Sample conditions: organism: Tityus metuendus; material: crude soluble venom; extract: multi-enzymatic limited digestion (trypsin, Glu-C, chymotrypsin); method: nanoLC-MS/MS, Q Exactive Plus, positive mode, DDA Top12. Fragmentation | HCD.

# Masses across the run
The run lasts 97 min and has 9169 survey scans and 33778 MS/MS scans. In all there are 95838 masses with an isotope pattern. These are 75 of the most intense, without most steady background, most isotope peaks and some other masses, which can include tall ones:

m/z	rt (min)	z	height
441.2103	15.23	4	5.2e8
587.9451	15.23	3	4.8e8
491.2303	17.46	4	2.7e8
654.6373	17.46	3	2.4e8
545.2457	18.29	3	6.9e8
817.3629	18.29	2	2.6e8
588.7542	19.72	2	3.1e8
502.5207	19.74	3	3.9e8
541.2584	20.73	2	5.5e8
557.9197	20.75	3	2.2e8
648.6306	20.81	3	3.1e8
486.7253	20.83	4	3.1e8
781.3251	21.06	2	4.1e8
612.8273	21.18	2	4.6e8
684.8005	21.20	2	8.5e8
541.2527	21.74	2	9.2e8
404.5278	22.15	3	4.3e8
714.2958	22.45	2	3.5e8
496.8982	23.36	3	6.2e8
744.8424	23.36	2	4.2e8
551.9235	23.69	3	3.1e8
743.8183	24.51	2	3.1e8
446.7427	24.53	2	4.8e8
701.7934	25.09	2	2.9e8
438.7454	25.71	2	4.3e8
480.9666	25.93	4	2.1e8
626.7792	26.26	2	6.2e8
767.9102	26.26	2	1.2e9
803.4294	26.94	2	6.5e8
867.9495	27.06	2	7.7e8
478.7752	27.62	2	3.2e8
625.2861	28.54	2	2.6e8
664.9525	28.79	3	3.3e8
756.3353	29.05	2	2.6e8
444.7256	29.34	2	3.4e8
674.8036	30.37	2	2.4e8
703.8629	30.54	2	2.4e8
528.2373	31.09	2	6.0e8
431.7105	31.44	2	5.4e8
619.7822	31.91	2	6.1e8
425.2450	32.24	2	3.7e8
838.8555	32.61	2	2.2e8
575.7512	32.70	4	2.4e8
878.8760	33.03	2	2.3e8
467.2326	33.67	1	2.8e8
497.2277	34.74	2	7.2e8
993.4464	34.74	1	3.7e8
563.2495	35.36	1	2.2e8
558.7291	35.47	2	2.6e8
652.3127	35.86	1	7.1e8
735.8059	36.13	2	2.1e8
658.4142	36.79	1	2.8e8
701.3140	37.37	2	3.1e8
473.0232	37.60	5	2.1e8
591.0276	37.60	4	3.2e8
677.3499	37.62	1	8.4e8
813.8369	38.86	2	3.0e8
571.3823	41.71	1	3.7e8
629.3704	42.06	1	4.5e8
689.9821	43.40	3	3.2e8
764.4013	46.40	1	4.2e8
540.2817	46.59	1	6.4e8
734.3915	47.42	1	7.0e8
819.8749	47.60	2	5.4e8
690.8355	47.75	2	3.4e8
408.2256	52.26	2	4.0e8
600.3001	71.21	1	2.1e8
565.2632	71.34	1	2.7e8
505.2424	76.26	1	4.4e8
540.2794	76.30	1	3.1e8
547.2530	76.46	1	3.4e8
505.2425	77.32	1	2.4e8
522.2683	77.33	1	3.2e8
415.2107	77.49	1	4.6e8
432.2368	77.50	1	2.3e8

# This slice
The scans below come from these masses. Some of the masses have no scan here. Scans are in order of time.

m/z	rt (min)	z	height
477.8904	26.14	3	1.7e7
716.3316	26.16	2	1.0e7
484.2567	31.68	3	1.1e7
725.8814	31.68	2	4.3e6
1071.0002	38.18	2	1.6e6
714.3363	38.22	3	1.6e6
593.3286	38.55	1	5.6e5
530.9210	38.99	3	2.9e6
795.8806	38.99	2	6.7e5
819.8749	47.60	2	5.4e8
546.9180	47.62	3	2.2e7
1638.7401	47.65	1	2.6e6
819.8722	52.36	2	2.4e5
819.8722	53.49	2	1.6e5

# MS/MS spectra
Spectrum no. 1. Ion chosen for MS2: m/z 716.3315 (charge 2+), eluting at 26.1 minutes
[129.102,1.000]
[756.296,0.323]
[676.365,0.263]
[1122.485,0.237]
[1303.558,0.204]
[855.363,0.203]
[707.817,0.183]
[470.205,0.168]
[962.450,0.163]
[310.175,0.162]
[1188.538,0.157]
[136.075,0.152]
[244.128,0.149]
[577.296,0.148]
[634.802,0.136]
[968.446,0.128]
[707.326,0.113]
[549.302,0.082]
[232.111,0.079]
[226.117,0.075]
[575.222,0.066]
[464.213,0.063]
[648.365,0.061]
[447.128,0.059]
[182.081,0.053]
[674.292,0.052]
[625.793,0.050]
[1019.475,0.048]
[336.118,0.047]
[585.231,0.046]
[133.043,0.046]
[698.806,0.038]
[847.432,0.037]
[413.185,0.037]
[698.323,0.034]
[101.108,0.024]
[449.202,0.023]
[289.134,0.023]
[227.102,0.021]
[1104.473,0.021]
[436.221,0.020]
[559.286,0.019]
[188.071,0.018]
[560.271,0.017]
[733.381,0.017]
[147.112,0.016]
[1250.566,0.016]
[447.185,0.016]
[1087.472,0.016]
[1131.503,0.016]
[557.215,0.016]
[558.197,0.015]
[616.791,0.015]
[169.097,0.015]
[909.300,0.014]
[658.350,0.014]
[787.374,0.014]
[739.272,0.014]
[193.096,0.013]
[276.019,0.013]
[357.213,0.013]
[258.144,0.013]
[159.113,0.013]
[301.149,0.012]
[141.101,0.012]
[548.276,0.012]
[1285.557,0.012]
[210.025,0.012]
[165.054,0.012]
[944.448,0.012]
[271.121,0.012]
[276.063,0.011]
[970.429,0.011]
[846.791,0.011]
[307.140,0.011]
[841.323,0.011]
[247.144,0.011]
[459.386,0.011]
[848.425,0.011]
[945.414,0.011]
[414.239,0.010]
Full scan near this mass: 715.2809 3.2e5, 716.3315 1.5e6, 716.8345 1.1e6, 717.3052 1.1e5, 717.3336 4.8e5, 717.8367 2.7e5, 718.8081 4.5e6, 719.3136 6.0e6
Fragment annotation: y1 +Y = 182.081, y2 +K = 310.175, y3 +C = 413.185, y4 +G = 470.205, y5 +D = 585.231, y7 +GN = 756.296, y8 +V = 855.363, y9 +L = 968.446, y10 +Y = 1131.503, y11 +G = 1188.538, y12 +D = 1303.558, b2 +KD = 244.128, b3 +G = 301.149, b4 +Y = 464.213, b5 +L = 577.296, b6 +V = 676.365, b7 +G = 733.381, b8 +N = 847.432, b9 +D = 962.450, b10 +G = 1019.475, b11 +C = 1122.485, b12^2+ +K = 625.793, y7-17 = 739.272, y12-18 = 1285.557, b2-18 = 226.117, b2-17 = 227.102, b4-17 = 447.185, b5-18 = 559.286, b5-17 = 560.271, b6-18 = 658.350, b9-18 = 944.448, b11-18 = 1104.473, b12-18^2+ = 616.791, a1 = 101.108, a4 = 436.221, a5 = 549.302, a6 = 648.365, precursor-18^2+ = 707.326, precursor-17^2+ = 707.817, int CK = 232.111, int DGC = 276.063, int GCK = 289.134, int DGY = 336.118, int DGYL = 449.202, Y immonium = 136.075
Candidate: KDGYLVGNDGCKY
Match confidence: 99%
Runners-up: nothing close

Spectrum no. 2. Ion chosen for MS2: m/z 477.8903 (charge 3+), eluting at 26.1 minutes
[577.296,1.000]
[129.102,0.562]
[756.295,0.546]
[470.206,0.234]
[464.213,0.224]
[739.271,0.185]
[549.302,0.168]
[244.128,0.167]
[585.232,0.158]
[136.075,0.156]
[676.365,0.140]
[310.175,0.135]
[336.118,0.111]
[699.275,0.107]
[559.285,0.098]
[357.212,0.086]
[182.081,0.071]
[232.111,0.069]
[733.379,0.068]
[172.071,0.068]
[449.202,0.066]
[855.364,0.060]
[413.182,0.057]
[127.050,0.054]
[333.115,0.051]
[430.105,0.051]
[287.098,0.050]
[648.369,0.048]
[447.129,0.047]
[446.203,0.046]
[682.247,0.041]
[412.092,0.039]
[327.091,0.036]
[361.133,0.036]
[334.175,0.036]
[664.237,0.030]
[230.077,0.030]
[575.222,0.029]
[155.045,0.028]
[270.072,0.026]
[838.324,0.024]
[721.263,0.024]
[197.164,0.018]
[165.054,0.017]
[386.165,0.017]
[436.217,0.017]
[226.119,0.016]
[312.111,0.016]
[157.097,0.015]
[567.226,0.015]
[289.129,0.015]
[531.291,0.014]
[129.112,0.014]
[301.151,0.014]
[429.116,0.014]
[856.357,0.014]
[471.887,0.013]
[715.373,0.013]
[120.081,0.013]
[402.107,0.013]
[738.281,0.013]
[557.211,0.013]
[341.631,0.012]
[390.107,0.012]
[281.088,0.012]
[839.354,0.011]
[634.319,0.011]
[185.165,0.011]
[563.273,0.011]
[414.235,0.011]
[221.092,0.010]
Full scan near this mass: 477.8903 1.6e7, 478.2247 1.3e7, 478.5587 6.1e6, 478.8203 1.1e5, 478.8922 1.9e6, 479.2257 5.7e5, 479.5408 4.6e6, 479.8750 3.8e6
Same neutral mass as scan 1, in a different charge state and at about the same time. The peaks in common include scan 1's b7, y1, y2, y3, y4, y5, y7 and y8.
Fragment annotation: y1 +Y = 182.081, y2 +K = 310.175, y3 +C = 413.182, y4 +G = 470.206, y5 +D = 585.232, y6 +N = 699.275, y7 +G = 756.295, y8 +V = 855.364, b2 +KD = 244.128, b3 +G = 301.151, b4 +Y = 464.213, b5 +L = 577.296, b6 +V = 676.365, b7 +G = 733.379, y5-18 = 567.226, y6-17 = 682.247, y6-17^2+ = 341.631, y7-18 = 738.281, y7-17 = 739.271, b2-18 = 226.119, b4-18 = 446.203, b5-18 = 559.285, b7-18 = 715.373, a4 = 436.217, a5 = 549.302, a6 = 648.369, precursor-18^3+ = 471.887, int VG-28 = 129.102, int VG = 157.097, int GN = 172.071, int GY = 221.092, int ND = 230.077, int CK = 232.111, int GND = 287.098, int GYL = 334.175, int DGY = 336.118, int VGND = 386.165, int NDGC = 390.107, int DGYL = 449.202, Y immonium = 136.075
Candidate: KDGYLVGNDGCKY
Match confidence: 99%
Runners-up: nothing close

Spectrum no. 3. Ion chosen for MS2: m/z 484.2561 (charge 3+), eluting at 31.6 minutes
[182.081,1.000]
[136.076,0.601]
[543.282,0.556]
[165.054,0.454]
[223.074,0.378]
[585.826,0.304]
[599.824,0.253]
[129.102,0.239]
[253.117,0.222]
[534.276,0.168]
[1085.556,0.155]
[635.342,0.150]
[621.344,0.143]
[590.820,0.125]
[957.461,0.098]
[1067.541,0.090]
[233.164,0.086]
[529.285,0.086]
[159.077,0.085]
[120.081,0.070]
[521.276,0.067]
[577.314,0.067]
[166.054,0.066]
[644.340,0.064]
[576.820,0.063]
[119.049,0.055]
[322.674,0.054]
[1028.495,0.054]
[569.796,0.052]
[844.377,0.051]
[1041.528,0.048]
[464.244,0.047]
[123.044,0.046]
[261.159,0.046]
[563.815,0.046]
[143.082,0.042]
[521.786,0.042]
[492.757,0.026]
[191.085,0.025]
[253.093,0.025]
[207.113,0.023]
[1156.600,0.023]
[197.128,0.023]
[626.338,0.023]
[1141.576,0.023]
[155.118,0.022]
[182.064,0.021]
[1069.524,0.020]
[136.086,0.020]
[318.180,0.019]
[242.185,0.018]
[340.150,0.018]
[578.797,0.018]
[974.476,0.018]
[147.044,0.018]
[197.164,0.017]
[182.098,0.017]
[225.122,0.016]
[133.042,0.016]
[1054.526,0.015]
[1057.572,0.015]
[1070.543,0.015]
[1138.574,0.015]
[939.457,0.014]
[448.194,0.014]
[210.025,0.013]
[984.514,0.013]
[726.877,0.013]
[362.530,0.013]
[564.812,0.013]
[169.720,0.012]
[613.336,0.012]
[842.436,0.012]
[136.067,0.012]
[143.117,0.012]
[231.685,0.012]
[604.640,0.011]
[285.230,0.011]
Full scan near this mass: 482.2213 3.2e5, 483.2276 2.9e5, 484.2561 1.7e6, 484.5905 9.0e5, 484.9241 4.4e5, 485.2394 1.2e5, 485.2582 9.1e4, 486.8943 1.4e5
Fragment annotation: y1 +Y = 182.081, y2 +A = 253.117, b2 +KL = 242.185, b8^2+ = 464.244, b9 +G = 984.514, b9^2+ = 492.757, b10 +T = 1085.556, b10^2+ = 543.282, b11^2+ +I = 599.824, b12^2+ +A = 635.342, b10-18 = 1067.541, b10-18^2+ = 534.276, b11-18^2+ = 590.820, b12-18^2+ = 626.338, int GT = 159.077, Y immonium = 136.076
Candidate: KLGELRDDGTIAY
Match confidence: 99%
Runners-up: nothing close

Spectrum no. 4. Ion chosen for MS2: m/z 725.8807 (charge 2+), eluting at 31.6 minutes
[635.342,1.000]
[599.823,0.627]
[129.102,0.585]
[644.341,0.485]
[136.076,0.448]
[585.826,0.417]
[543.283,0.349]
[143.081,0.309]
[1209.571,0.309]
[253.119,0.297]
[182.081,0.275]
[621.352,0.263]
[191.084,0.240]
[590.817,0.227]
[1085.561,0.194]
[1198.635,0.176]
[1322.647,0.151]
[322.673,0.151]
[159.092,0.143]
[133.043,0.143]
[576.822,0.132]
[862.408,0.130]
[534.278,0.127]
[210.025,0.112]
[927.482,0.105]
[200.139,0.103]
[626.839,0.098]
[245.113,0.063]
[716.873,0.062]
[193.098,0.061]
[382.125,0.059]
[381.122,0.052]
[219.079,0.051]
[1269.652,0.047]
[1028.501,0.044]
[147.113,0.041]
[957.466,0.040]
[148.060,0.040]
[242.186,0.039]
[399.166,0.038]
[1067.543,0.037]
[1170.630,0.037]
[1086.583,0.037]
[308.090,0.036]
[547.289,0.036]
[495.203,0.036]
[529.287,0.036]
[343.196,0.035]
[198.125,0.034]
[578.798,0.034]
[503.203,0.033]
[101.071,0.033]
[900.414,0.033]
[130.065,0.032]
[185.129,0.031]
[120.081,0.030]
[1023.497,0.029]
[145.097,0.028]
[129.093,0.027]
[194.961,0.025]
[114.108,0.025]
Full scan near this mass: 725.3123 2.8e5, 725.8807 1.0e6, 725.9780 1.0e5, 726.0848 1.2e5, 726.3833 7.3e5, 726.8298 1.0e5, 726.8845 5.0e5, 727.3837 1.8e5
Same neutral mass as scan 3, in a different charge state and at about the same time. Recurring here: scan 3's b2, b10, b10^2+, b11^2+, b12^2+, y1 and y2.
Fragment annotation: y1 +Y = 182.081, y2 +A = 253.119, y9 = 1023.497, y11 +GE = 1209.571, y12 +L = 1322.647, b2 +KL = 242.186, b8 = 927.482, b10 +GT = 1085.561, b10^2+ = 543.283, b11 +I = 1198.635, b11^2+ = 599.823, b12^2+ +A = 635.342, b10-18 = 1067.543, b10-18^2+ = 534.278, b11-18^2+ = 590.817, b12-17^2+ = 626.839, precursor-18^2+ = 716.873, int IA = 185.129, int GTIA = 343.196, Y immonium = 136.076
Candidate: KLGELRDDGTIAY
Match confidence: 99%
Runners-up: nothing close

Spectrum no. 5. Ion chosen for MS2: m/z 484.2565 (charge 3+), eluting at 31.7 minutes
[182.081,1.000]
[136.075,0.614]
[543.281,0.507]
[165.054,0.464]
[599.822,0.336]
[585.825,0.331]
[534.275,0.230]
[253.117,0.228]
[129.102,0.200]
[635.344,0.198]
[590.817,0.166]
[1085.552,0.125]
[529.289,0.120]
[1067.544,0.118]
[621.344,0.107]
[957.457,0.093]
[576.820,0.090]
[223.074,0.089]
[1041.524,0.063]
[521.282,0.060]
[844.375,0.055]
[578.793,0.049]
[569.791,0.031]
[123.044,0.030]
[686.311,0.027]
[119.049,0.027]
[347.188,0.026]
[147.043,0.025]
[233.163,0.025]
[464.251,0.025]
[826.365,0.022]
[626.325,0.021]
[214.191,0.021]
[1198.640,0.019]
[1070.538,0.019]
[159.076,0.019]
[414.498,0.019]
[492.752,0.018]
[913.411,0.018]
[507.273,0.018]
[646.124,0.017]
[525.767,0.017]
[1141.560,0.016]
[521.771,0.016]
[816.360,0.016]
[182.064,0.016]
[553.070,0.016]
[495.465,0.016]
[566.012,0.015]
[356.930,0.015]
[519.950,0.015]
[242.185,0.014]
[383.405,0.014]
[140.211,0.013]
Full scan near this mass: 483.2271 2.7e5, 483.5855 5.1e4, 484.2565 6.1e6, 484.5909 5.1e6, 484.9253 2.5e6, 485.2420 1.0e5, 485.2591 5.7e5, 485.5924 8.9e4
Same neutral mass as scan 4, in a different charge state and at about the same time. Shared peaks include that scan's b2, b10, b10^2+, b11, b11^2+, b12^2+, y1 and y2.
Fragment annotation: y1 +Y = 182.081, y2 +A = 253.117, b2 +KL = 242.185, b8^2+ = 464.251, b9^2+ +G = 492.752, b10 +T = 1085.552, b10^2+ = 543.281, b11 +I = 1198.640, b11^2+ = 599.822, b12^2+ +A = 635.344, b10-18 = 1067.544, b10-18^2+ = 534.275, b11-18^2+ = 590.817, a2 = 214.191, int GT = 159.076, Y immonium = 136.075
Candidate: KLGELRDDGTIAY
Match confidence: 99%
Runners-up: nothing close

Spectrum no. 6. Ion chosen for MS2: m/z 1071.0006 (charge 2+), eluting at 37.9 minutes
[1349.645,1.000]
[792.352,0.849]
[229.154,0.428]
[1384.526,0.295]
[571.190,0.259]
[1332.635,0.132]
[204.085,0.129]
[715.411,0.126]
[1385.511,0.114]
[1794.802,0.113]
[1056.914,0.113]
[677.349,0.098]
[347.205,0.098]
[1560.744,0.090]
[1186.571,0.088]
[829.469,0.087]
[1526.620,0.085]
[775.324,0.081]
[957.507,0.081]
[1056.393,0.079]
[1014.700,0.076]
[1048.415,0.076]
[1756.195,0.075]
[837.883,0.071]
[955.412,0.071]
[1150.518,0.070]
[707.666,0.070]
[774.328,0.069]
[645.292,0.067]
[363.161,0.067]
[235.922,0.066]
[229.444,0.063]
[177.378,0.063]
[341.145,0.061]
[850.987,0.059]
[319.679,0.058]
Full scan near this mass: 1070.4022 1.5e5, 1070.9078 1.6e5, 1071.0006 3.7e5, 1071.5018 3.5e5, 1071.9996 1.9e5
Fragment annotation: y8 = 792.352, y9 +Y = 955.412, y17 = 1794.802, b3 +KAF = 347.205, b7 = 715.411, b8 +N = 829.469, b9 +Q = 957.507, b11 +DN = 1186.571, b12 +Y = 1349.645, b14 +PN = 1560.744, b16^2+ +GG = 837.883, y8-18 = 774.328, y8-17 = 775.324, b12-17 = 1332.635
Candidate: KAFPSAINQDNYPNGGFTAE
Match confidence: 90%
Runners-up: nothing close

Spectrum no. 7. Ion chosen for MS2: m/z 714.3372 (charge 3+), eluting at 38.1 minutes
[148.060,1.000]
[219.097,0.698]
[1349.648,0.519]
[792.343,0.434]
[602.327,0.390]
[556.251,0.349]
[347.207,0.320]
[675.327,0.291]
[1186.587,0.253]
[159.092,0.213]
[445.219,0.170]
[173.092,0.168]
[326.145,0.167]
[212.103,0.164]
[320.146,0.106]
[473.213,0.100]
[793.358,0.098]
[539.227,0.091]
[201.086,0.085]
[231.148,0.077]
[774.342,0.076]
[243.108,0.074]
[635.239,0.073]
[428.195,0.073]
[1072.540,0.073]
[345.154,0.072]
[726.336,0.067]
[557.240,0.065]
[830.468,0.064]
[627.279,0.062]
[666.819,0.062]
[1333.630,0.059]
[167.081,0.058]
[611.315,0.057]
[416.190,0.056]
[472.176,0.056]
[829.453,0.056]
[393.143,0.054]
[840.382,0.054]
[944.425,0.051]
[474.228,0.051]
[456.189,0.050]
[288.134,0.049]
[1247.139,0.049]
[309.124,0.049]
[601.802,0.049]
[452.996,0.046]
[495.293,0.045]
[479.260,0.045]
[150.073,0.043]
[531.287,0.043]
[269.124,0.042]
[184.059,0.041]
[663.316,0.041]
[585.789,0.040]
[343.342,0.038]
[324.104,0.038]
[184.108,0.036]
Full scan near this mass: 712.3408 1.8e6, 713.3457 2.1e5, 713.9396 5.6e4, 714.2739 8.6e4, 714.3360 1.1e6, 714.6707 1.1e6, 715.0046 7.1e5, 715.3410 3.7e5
Same neutral mass as scan 6, in a different charge state and at about the same time. Shared peaks include that scan's b3, b8, b11, b12 and y8.
Fragment annotation: y1 +E = 148.060, y2 +A = 219.097, y3 +T = 320.146, y8 = 792.343, b3 +KAF = 347.207, b5 +PS = 531.287, b6 +A = 602.327, b8 +IN = 829.453, b9^2+ +Q = 479.260, b10 +D = 1072.540, b11 +N = 1186.587, b12 +Y = 1349.648, b12^2+ = 675.327, y2-18 = 201.086, y8-18 = 774.342, b12-17^2+ = 666.819, int TA = 173.092, int PN-28 = 184.108, int PN = 212.103, int NQ = 243.108, int PNG = 269.124, int PNGG = 326.145, int DNY = 393.143, int NQDN = 472.176, int PNGGF = 473.213, int PSAINQ = 611.315
Candidate: KAFPSAINQDNYPNGGFTAE
Match confidence: 99%
Runners-up: nothing close

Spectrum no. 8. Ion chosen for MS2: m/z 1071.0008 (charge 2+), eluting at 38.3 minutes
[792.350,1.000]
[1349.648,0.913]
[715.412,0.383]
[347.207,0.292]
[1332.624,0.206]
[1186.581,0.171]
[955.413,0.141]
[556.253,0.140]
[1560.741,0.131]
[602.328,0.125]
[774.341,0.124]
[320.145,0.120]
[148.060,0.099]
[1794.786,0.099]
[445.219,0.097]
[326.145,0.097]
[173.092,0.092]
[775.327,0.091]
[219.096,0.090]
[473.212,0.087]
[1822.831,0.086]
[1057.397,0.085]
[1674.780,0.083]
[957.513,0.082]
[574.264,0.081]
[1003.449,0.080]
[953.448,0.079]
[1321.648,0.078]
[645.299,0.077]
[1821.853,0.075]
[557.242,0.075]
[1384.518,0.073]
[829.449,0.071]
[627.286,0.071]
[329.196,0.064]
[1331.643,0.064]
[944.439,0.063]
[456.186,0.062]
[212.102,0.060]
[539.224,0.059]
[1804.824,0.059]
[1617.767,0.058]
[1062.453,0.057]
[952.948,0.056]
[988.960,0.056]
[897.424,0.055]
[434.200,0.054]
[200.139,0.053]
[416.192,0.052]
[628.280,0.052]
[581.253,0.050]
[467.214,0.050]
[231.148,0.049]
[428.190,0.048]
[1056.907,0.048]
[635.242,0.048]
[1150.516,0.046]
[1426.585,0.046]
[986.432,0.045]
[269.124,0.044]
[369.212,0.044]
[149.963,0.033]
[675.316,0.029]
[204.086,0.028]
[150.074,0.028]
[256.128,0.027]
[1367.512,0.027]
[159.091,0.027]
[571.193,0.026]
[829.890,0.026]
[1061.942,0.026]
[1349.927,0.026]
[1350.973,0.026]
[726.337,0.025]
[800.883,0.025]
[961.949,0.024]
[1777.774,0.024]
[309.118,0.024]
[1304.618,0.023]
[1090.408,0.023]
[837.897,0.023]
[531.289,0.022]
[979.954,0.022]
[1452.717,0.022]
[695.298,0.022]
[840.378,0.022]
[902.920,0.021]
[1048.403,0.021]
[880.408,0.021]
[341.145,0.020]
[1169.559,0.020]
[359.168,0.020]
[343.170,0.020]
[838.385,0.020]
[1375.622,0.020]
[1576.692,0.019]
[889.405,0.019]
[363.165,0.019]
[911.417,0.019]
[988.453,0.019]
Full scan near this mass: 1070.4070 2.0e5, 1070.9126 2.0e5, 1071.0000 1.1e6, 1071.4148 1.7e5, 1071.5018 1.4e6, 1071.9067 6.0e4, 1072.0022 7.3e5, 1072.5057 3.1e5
Same precursor as scan 6 and at about the same time. Shared peaks include scan 6's b9, b11, b12, b14, b16^2+, y8, y9 and y17.
Fragment annotation: y1 +E = 148.060, y2 +A = 219.096, y3 +T = 320.145, y4 +F = 467.214, y6 +GG = 581.253, y7 +N = 695.298, y8 +P = 792.350, y9 +Y = 955.413, y13 = 1426.585, y17 = 1794.786, b2 +KA = 200.139, b3 +F = 347.207, b5 +PS = 531.289, b6 +A = 602.328, b7 +I = 715.412, b8 +N = 829.449, b9 +Q = 957.513, b11 +DN = 1186.581, b12 +Y = 1349.648, b14 +PN = 1560.741, b15 +G = 1617.767, b16 +G = 1674.780, b16^2+ = 837.897, b17 +F = 1821.853, b18^2+ +T = 961.949, y8-18 = 774.341, y8-17 = 775.327, y17-17 = 1777.774, b3-18 = 329.196, b11-17 = 1169.559, b12-18 = 1331.643, b12-17 = 1332.624, b17-17 = 1804.824, b17-17^2+ = 902.920, b18-18^2+ = 952.948, b18-17^2+ = 953.448, b19-17^2+ = 988.960, a12 = 1321.648, int TA = 173.092, int PN = 212.102, int PSA = 256.128, int PNG = 269.124, int PNGG = 326.145, int GGFT = 363.165, int PSAI = 369.212, int PNGGF = 473.212, int PNGGFT = 574.264
Candidate: KAFPSAINQDNYPNGGFTAE
Match confidence: 99%
Runners-up: nothing close

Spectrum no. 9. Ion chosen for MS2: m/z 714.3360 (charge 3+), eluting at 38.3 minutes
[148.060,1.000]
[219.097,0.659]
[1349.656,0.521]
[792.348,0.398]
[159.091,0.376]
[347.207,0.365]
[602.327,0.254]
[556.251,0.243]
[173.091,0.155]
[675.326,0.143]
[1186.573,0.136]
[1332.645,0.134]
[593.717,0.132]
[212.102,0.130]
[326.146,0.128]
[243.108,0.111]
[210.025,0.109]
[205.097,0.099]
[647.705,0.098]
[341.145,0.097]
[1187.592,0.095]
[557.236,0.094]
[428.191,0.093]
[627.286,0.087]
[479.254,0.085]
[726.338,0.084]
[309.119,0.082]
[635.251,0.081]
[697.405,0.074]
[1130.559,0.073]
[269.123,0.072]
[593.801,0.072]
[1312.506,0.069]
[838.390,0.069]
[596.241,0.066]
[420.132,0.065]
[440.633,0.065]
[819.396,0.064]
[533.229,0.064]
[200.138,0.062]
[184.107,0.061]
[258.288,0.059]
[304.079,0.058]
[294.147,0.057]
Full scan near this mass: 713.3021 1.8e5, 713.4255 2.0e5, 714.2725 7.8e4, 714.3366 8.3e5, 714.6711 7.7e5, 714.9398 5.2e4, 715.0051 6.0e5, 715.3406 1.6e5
Same neutral mass as scan 6, at another charge and at about the same time. Shared peaks include that scan's b3, b11 and y8.
Fragment annotation: y1 +E = 148.060, y2 +A = 219.097, y8 = 792.348, b2 +KA = 200.138, b3 +F = 347.207, b6 +PSA = 602.327, b9^2+ +INQ = 479.254, b11 +DN = 1186.573, b12^2+ +Y = 675.326, b7-18 = 697.405, int TA = 173.091, int PN-28 = 184.107, int GF = 205.097, int PN = 212.102, int NQ = 243.108, int PNG = 269.123, int PNGG = 326.146
Candidate: KAFPSAINQDNYPNGGFTAE
Match confidence: 90%
Runners-up: nothing close

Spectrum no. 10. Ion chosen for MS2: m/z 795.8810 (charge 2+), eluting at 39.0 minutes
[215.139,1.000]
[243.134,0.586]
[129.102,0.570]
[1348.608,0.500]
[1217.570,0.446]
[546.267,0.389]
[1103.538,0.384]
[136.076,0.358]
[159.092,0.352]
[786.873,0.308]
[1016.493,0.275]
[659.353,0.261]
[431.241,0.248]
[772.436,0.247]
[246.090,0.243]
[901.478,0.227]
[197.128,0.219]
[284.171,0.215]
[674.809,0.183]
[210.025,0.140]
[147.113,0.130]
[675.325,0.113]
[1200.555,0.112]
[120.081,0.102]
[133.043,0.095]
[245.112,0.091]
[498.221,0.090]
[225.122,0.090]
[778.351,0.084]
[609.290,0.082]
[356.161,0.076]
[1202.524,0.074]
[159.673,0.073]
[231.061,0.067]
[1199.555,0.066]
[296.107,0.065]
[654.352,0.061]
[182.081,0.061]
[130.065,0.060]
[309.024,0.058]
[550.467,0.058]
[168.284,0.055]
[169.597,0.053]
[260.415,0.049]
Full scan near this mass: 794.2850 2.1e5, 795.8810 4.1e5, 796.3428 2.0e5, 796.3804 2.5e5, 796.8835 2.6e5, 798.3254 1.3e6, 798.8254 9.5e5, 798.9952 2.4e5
Fragment annotation: y1 +K = 147.113, y2 +H = 284.171, y3 +F = 431.241, y4 +D = 546.267, y5 +I = 659.353, y6 +I = 772.436, y7 +E = 901.478, y9 +SD = 1103.538, y10 +N = 1217.570, y10^2+ = 609.290, y11 +M = 1348.608, y11^2+ = 674.809, b2 +EI = 243.134, y1-18 = 129.102, y10-17 = 1200.555, b2-18 = 225.122, b3-18 = 356.161, a2 = 215.139, precursor-18^2+ = 786.873, int MN = 246.090, F immonium = 120.081
Candidate: EIMNSDEIIDFHK
Match confidence: 99%
Runners-up: nothing close

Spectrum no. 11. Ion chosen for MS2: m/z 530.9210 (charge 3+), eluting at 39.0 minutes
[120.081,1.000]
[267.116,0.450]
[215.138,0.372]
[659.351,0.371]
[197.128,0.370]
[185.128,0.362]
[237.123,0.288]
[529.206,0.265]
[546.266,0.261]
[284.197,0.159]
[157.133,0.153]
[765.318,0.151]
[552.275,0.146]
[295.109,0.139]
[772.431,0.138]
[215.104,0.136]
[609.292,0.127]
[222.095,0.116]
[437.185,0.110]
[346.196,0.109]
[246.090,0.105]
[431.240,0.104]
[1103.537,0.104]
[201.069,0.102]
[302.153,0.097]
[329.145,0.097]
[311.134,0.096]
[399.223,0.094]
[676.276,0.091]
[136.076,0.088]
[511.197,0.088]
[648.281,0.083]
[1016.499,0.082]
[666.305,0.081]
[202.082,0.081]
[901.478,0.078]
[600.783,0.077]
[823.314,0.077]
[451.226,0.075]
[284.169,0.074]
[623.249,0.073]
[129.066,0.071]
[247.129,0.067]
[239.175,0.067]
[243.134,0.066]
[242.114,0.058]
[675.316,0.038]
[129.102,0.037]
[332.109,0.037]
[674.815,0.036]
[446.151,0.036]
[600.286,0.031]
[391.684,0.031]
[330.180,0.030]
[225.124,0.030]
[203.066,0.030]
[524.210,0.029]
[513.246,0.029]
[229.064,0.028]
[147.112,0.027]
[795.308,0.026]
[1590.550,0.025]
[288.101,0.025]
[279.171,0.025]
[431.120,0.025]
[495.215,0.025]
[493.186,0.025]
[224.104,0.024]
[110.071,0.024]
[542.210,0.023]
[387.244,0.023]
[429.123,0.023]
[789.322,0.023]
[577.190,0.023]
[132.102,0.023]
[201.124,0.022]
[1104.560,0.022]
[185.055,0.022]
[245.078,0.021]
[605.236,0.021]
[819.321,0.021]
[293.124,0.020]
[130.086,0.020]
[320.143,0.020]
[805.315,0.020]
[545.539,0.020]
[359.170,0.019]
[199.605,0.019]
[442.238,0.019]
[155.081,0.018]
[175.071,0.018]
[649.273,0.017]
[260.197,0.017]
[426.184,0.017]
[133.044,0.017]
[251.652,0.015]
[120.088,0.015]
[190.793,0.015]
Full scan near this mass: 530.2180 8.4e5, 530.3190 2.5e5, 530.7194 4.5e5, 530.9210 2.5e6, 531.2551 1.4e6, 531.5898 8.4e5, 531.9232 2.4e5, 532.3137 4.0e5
The same neutral mass as scan 10, in a different charge state and at about the same time. The peaks in common include scan 10's y3, y4, y5, y6, y7, y9, y10^2+ and y11^2+.
Fragment annotation: y1 +K = 147.112, y2 +H = 284.169, y3 +F = 431.240, y4 +D = 546.266, y5 +I = 659.351, y5^2+ = 330.180, y6 +I = 772.431, y7 +E = 901.478, y8 +D = 1016.499, y9 +S = 1103.537, y9^2+ = 552.275, y10^2+ +N = 609.292, y11^2+ +M = 674.815, b2 +EI = 243.134, b7 = 819.321, y1-18 = 129.102, y1-17 = 130.086, y7-18^2+ = 442.238, y10-18^2+ = 600.286, y10-17^2+ = 600.783, y11-17^2+ = 666.305, b2-18 = 225.124, a2 = 215.138, int SDE = 332.109, int NSDE = 446.151, int IDFH = 513.246, H immonium = 110.071, F immonium = 120.081, y11^2+ 13C = 675.316
Candidate: EIMNSDEIIDFHK
Match confidence: 99%
Runners-up: nothing close

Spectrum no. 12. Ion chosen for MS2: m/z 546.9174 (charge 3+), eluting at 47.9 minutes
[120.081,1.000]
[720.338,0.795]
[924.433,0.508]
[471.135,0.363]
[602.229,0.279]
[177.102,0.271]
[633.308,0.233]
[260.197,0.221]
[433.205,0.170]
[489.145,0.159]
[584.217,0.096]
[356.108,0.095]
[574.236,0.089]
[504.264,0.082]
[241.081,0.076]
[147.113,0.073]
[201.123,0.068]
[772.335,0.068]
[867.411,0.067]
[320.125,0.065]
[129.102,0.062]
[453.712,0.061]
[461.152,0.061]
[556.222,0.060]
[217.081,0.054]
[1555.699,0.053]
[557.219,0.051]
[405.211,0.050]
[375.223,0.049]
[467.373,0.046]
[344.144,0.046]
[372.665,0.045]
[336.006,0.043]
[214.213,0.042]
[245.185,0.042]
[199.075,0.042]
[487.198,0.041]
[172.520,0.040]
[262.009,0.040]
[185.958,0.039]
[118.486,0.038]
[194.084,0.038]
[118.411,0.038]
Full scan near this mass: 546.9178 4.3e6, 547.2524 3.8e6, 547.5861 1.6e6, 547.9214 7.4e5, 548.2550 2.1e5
Fragment annotation: y1 +K = 147.113, y2 +L = 260.197, y3 +D = 375.223, y4 +E = 504.264, y5 +E = 633.308, y6 +S = 720.338, y7 +F = 867.411, y8 +G = 924.433, b4 = 489.145, b5 +L = 602.229, b7 +LG = 772.335, y1-18 = 129.102, y8-18^2+ = 453.712, b2-18 = 241.081, b3-18 = 356.108, b4-18 = 471.135, b5-18 = 584.217, a4 = 461.152, a5 = 574.236, int SE = 217.081, int DDL = 344.144, int LGFS = 405.211, F immonium = 120.081
Candidate: EEDDLLGFSEEDLK
Match confidence: 99%
Runners-up: nothing close

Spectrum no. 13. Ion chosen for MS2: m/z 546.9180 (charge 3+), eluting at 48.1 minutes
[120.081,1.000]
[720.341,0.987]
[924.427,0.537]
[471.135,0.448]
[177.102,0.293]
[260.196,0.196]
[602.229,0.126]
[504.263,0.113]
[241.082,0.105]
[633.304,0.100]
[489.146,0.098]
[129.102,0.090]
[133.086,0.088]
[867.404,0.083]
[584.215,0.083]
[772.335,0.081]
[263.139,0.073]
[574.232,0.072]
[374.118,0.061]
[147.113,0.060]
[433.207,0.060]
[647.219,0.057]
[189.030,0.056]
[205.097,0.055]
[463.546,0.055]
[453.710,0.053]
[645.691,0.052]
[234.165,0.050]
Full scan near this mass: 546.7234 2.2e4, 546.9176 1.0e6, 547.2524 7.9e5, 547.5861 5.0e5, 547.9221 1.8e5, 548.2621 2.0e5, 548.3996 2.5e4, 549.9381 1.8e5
Same precursor as scan 12 and at about the same time. Shared peaks include that scan's b7, y1, y2, y4, y5, y6, y7 and y8.
Fragment annotation: y1 +K = 147.113, y2 +L = 260.196, y4 +ED = 504.263, y5 +E = 633.304, y6 +S = 720.341, y7 +F = 867.404, y8 +G = 924.427, b3 +EED = 374.118, b4 +D = 489.146, b5 +L = 602.229, b7 +LG = 772.335, y1-18 = 129.102, y8-18^2+ = 453.710, b2-18 = 241.082, b4-18 = 471.135, b5-18 = 584.215, a5 = 574.232, int GF-28 = 177.102, int GF = 205.097, F immonium = 120.081
Candidate: EEDDLLGFSEEDLK
Match confidence: 99%
Runners-up: nothing close

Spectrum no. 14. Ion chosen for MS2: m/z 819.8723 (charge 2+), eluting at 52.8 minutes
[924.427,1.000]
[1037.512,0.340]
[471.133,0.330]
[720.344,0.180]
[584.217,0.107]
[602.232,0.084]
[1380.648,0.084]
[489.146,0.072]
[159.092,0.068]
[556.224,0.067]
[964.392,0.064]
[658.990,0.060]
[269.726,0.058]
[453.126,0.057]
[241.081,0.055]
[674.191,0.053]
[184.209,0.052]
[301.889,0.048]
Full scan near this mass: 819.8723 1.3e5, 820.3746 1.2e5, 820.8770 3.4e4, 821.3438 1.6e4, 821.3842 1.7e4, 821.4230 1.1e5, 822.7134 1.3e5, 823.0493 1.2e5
The same neutral mass as scan 12, in a different charge state, but 5 min later. The peaks in common include scan 12's b4, b5, y6 and y8.
Fragment annotation: y6 = 720.344, y8 +GF = 924.427, y9 +L = 1037.512, y12 +DDL = 1380.648, b4 = 489.146, b5 +L = 602.232, b2-18 = 241.081, b4-18 = 471.133, b5-18 = 584.217
Candidate: EEDDLLGFSEEDLK
Match confidence: 90%
Runners-up: nothing close

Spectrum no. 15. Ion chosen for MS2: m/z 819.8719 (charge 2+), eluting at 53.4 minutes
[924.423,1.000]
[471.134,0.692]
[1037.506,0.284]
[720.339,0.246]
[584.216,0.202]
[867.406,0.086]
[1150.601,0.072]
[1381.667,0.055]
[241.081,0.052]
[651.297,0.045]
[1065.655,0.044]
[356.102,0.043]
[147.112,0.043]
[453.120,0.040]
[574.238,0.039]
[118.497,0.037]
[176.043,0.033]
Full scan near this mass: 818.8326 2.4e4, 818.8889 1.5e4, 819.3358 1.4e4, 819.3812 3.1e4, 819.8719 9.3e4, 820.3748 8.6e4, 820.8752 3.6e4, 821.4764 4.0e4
The same precursor as scan 14. Recurring here: scan 14's y6, y8 and y9.
Fragment annotation: y1 +K = 147.112, y6 = 720.339, y7 +F = 867.406, y8 +G = 924.423, y9 +L = 1037.506, y10 +L = 1150.601, b2-18 = 241.081, b3-18 = 356.102, b4-18 = 471.134, b5-18 = 584.216
Candidate: EEDDLLGFSEEDLK
Match confidence: 90%
Runners-up: nothing close

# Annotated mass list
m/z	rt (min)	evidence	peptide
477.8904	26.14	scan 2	KDGYLVGNDGCKY
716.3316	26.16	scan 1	KDGYLVGNDGCKY
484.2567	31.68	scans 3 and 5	KLGELRDDGTIAY
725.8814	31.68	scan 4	KLGELRDDGTIAY
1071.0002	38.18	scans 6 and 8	KAFPSAINQDNYPNGGFTAE
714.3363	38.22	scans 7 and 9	KAFPSAINQDNYPNGGFTAE
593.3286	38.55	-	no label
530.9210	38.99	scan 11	EIMNSDEIIDFHK
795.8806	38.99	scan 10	EIMNSDEIIDFHK
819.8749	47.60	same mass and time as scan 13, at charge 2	EEDDLLGFSEEDLK
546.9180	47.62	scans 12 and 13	EEDDLLGFSEEDLK
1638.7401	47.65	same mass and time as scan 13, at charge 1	EEDDLLGFSEEDLK
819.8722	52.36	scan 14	EEDDLLGFSEEDLK
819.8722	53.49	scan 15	EEDDLLGFSEEDLK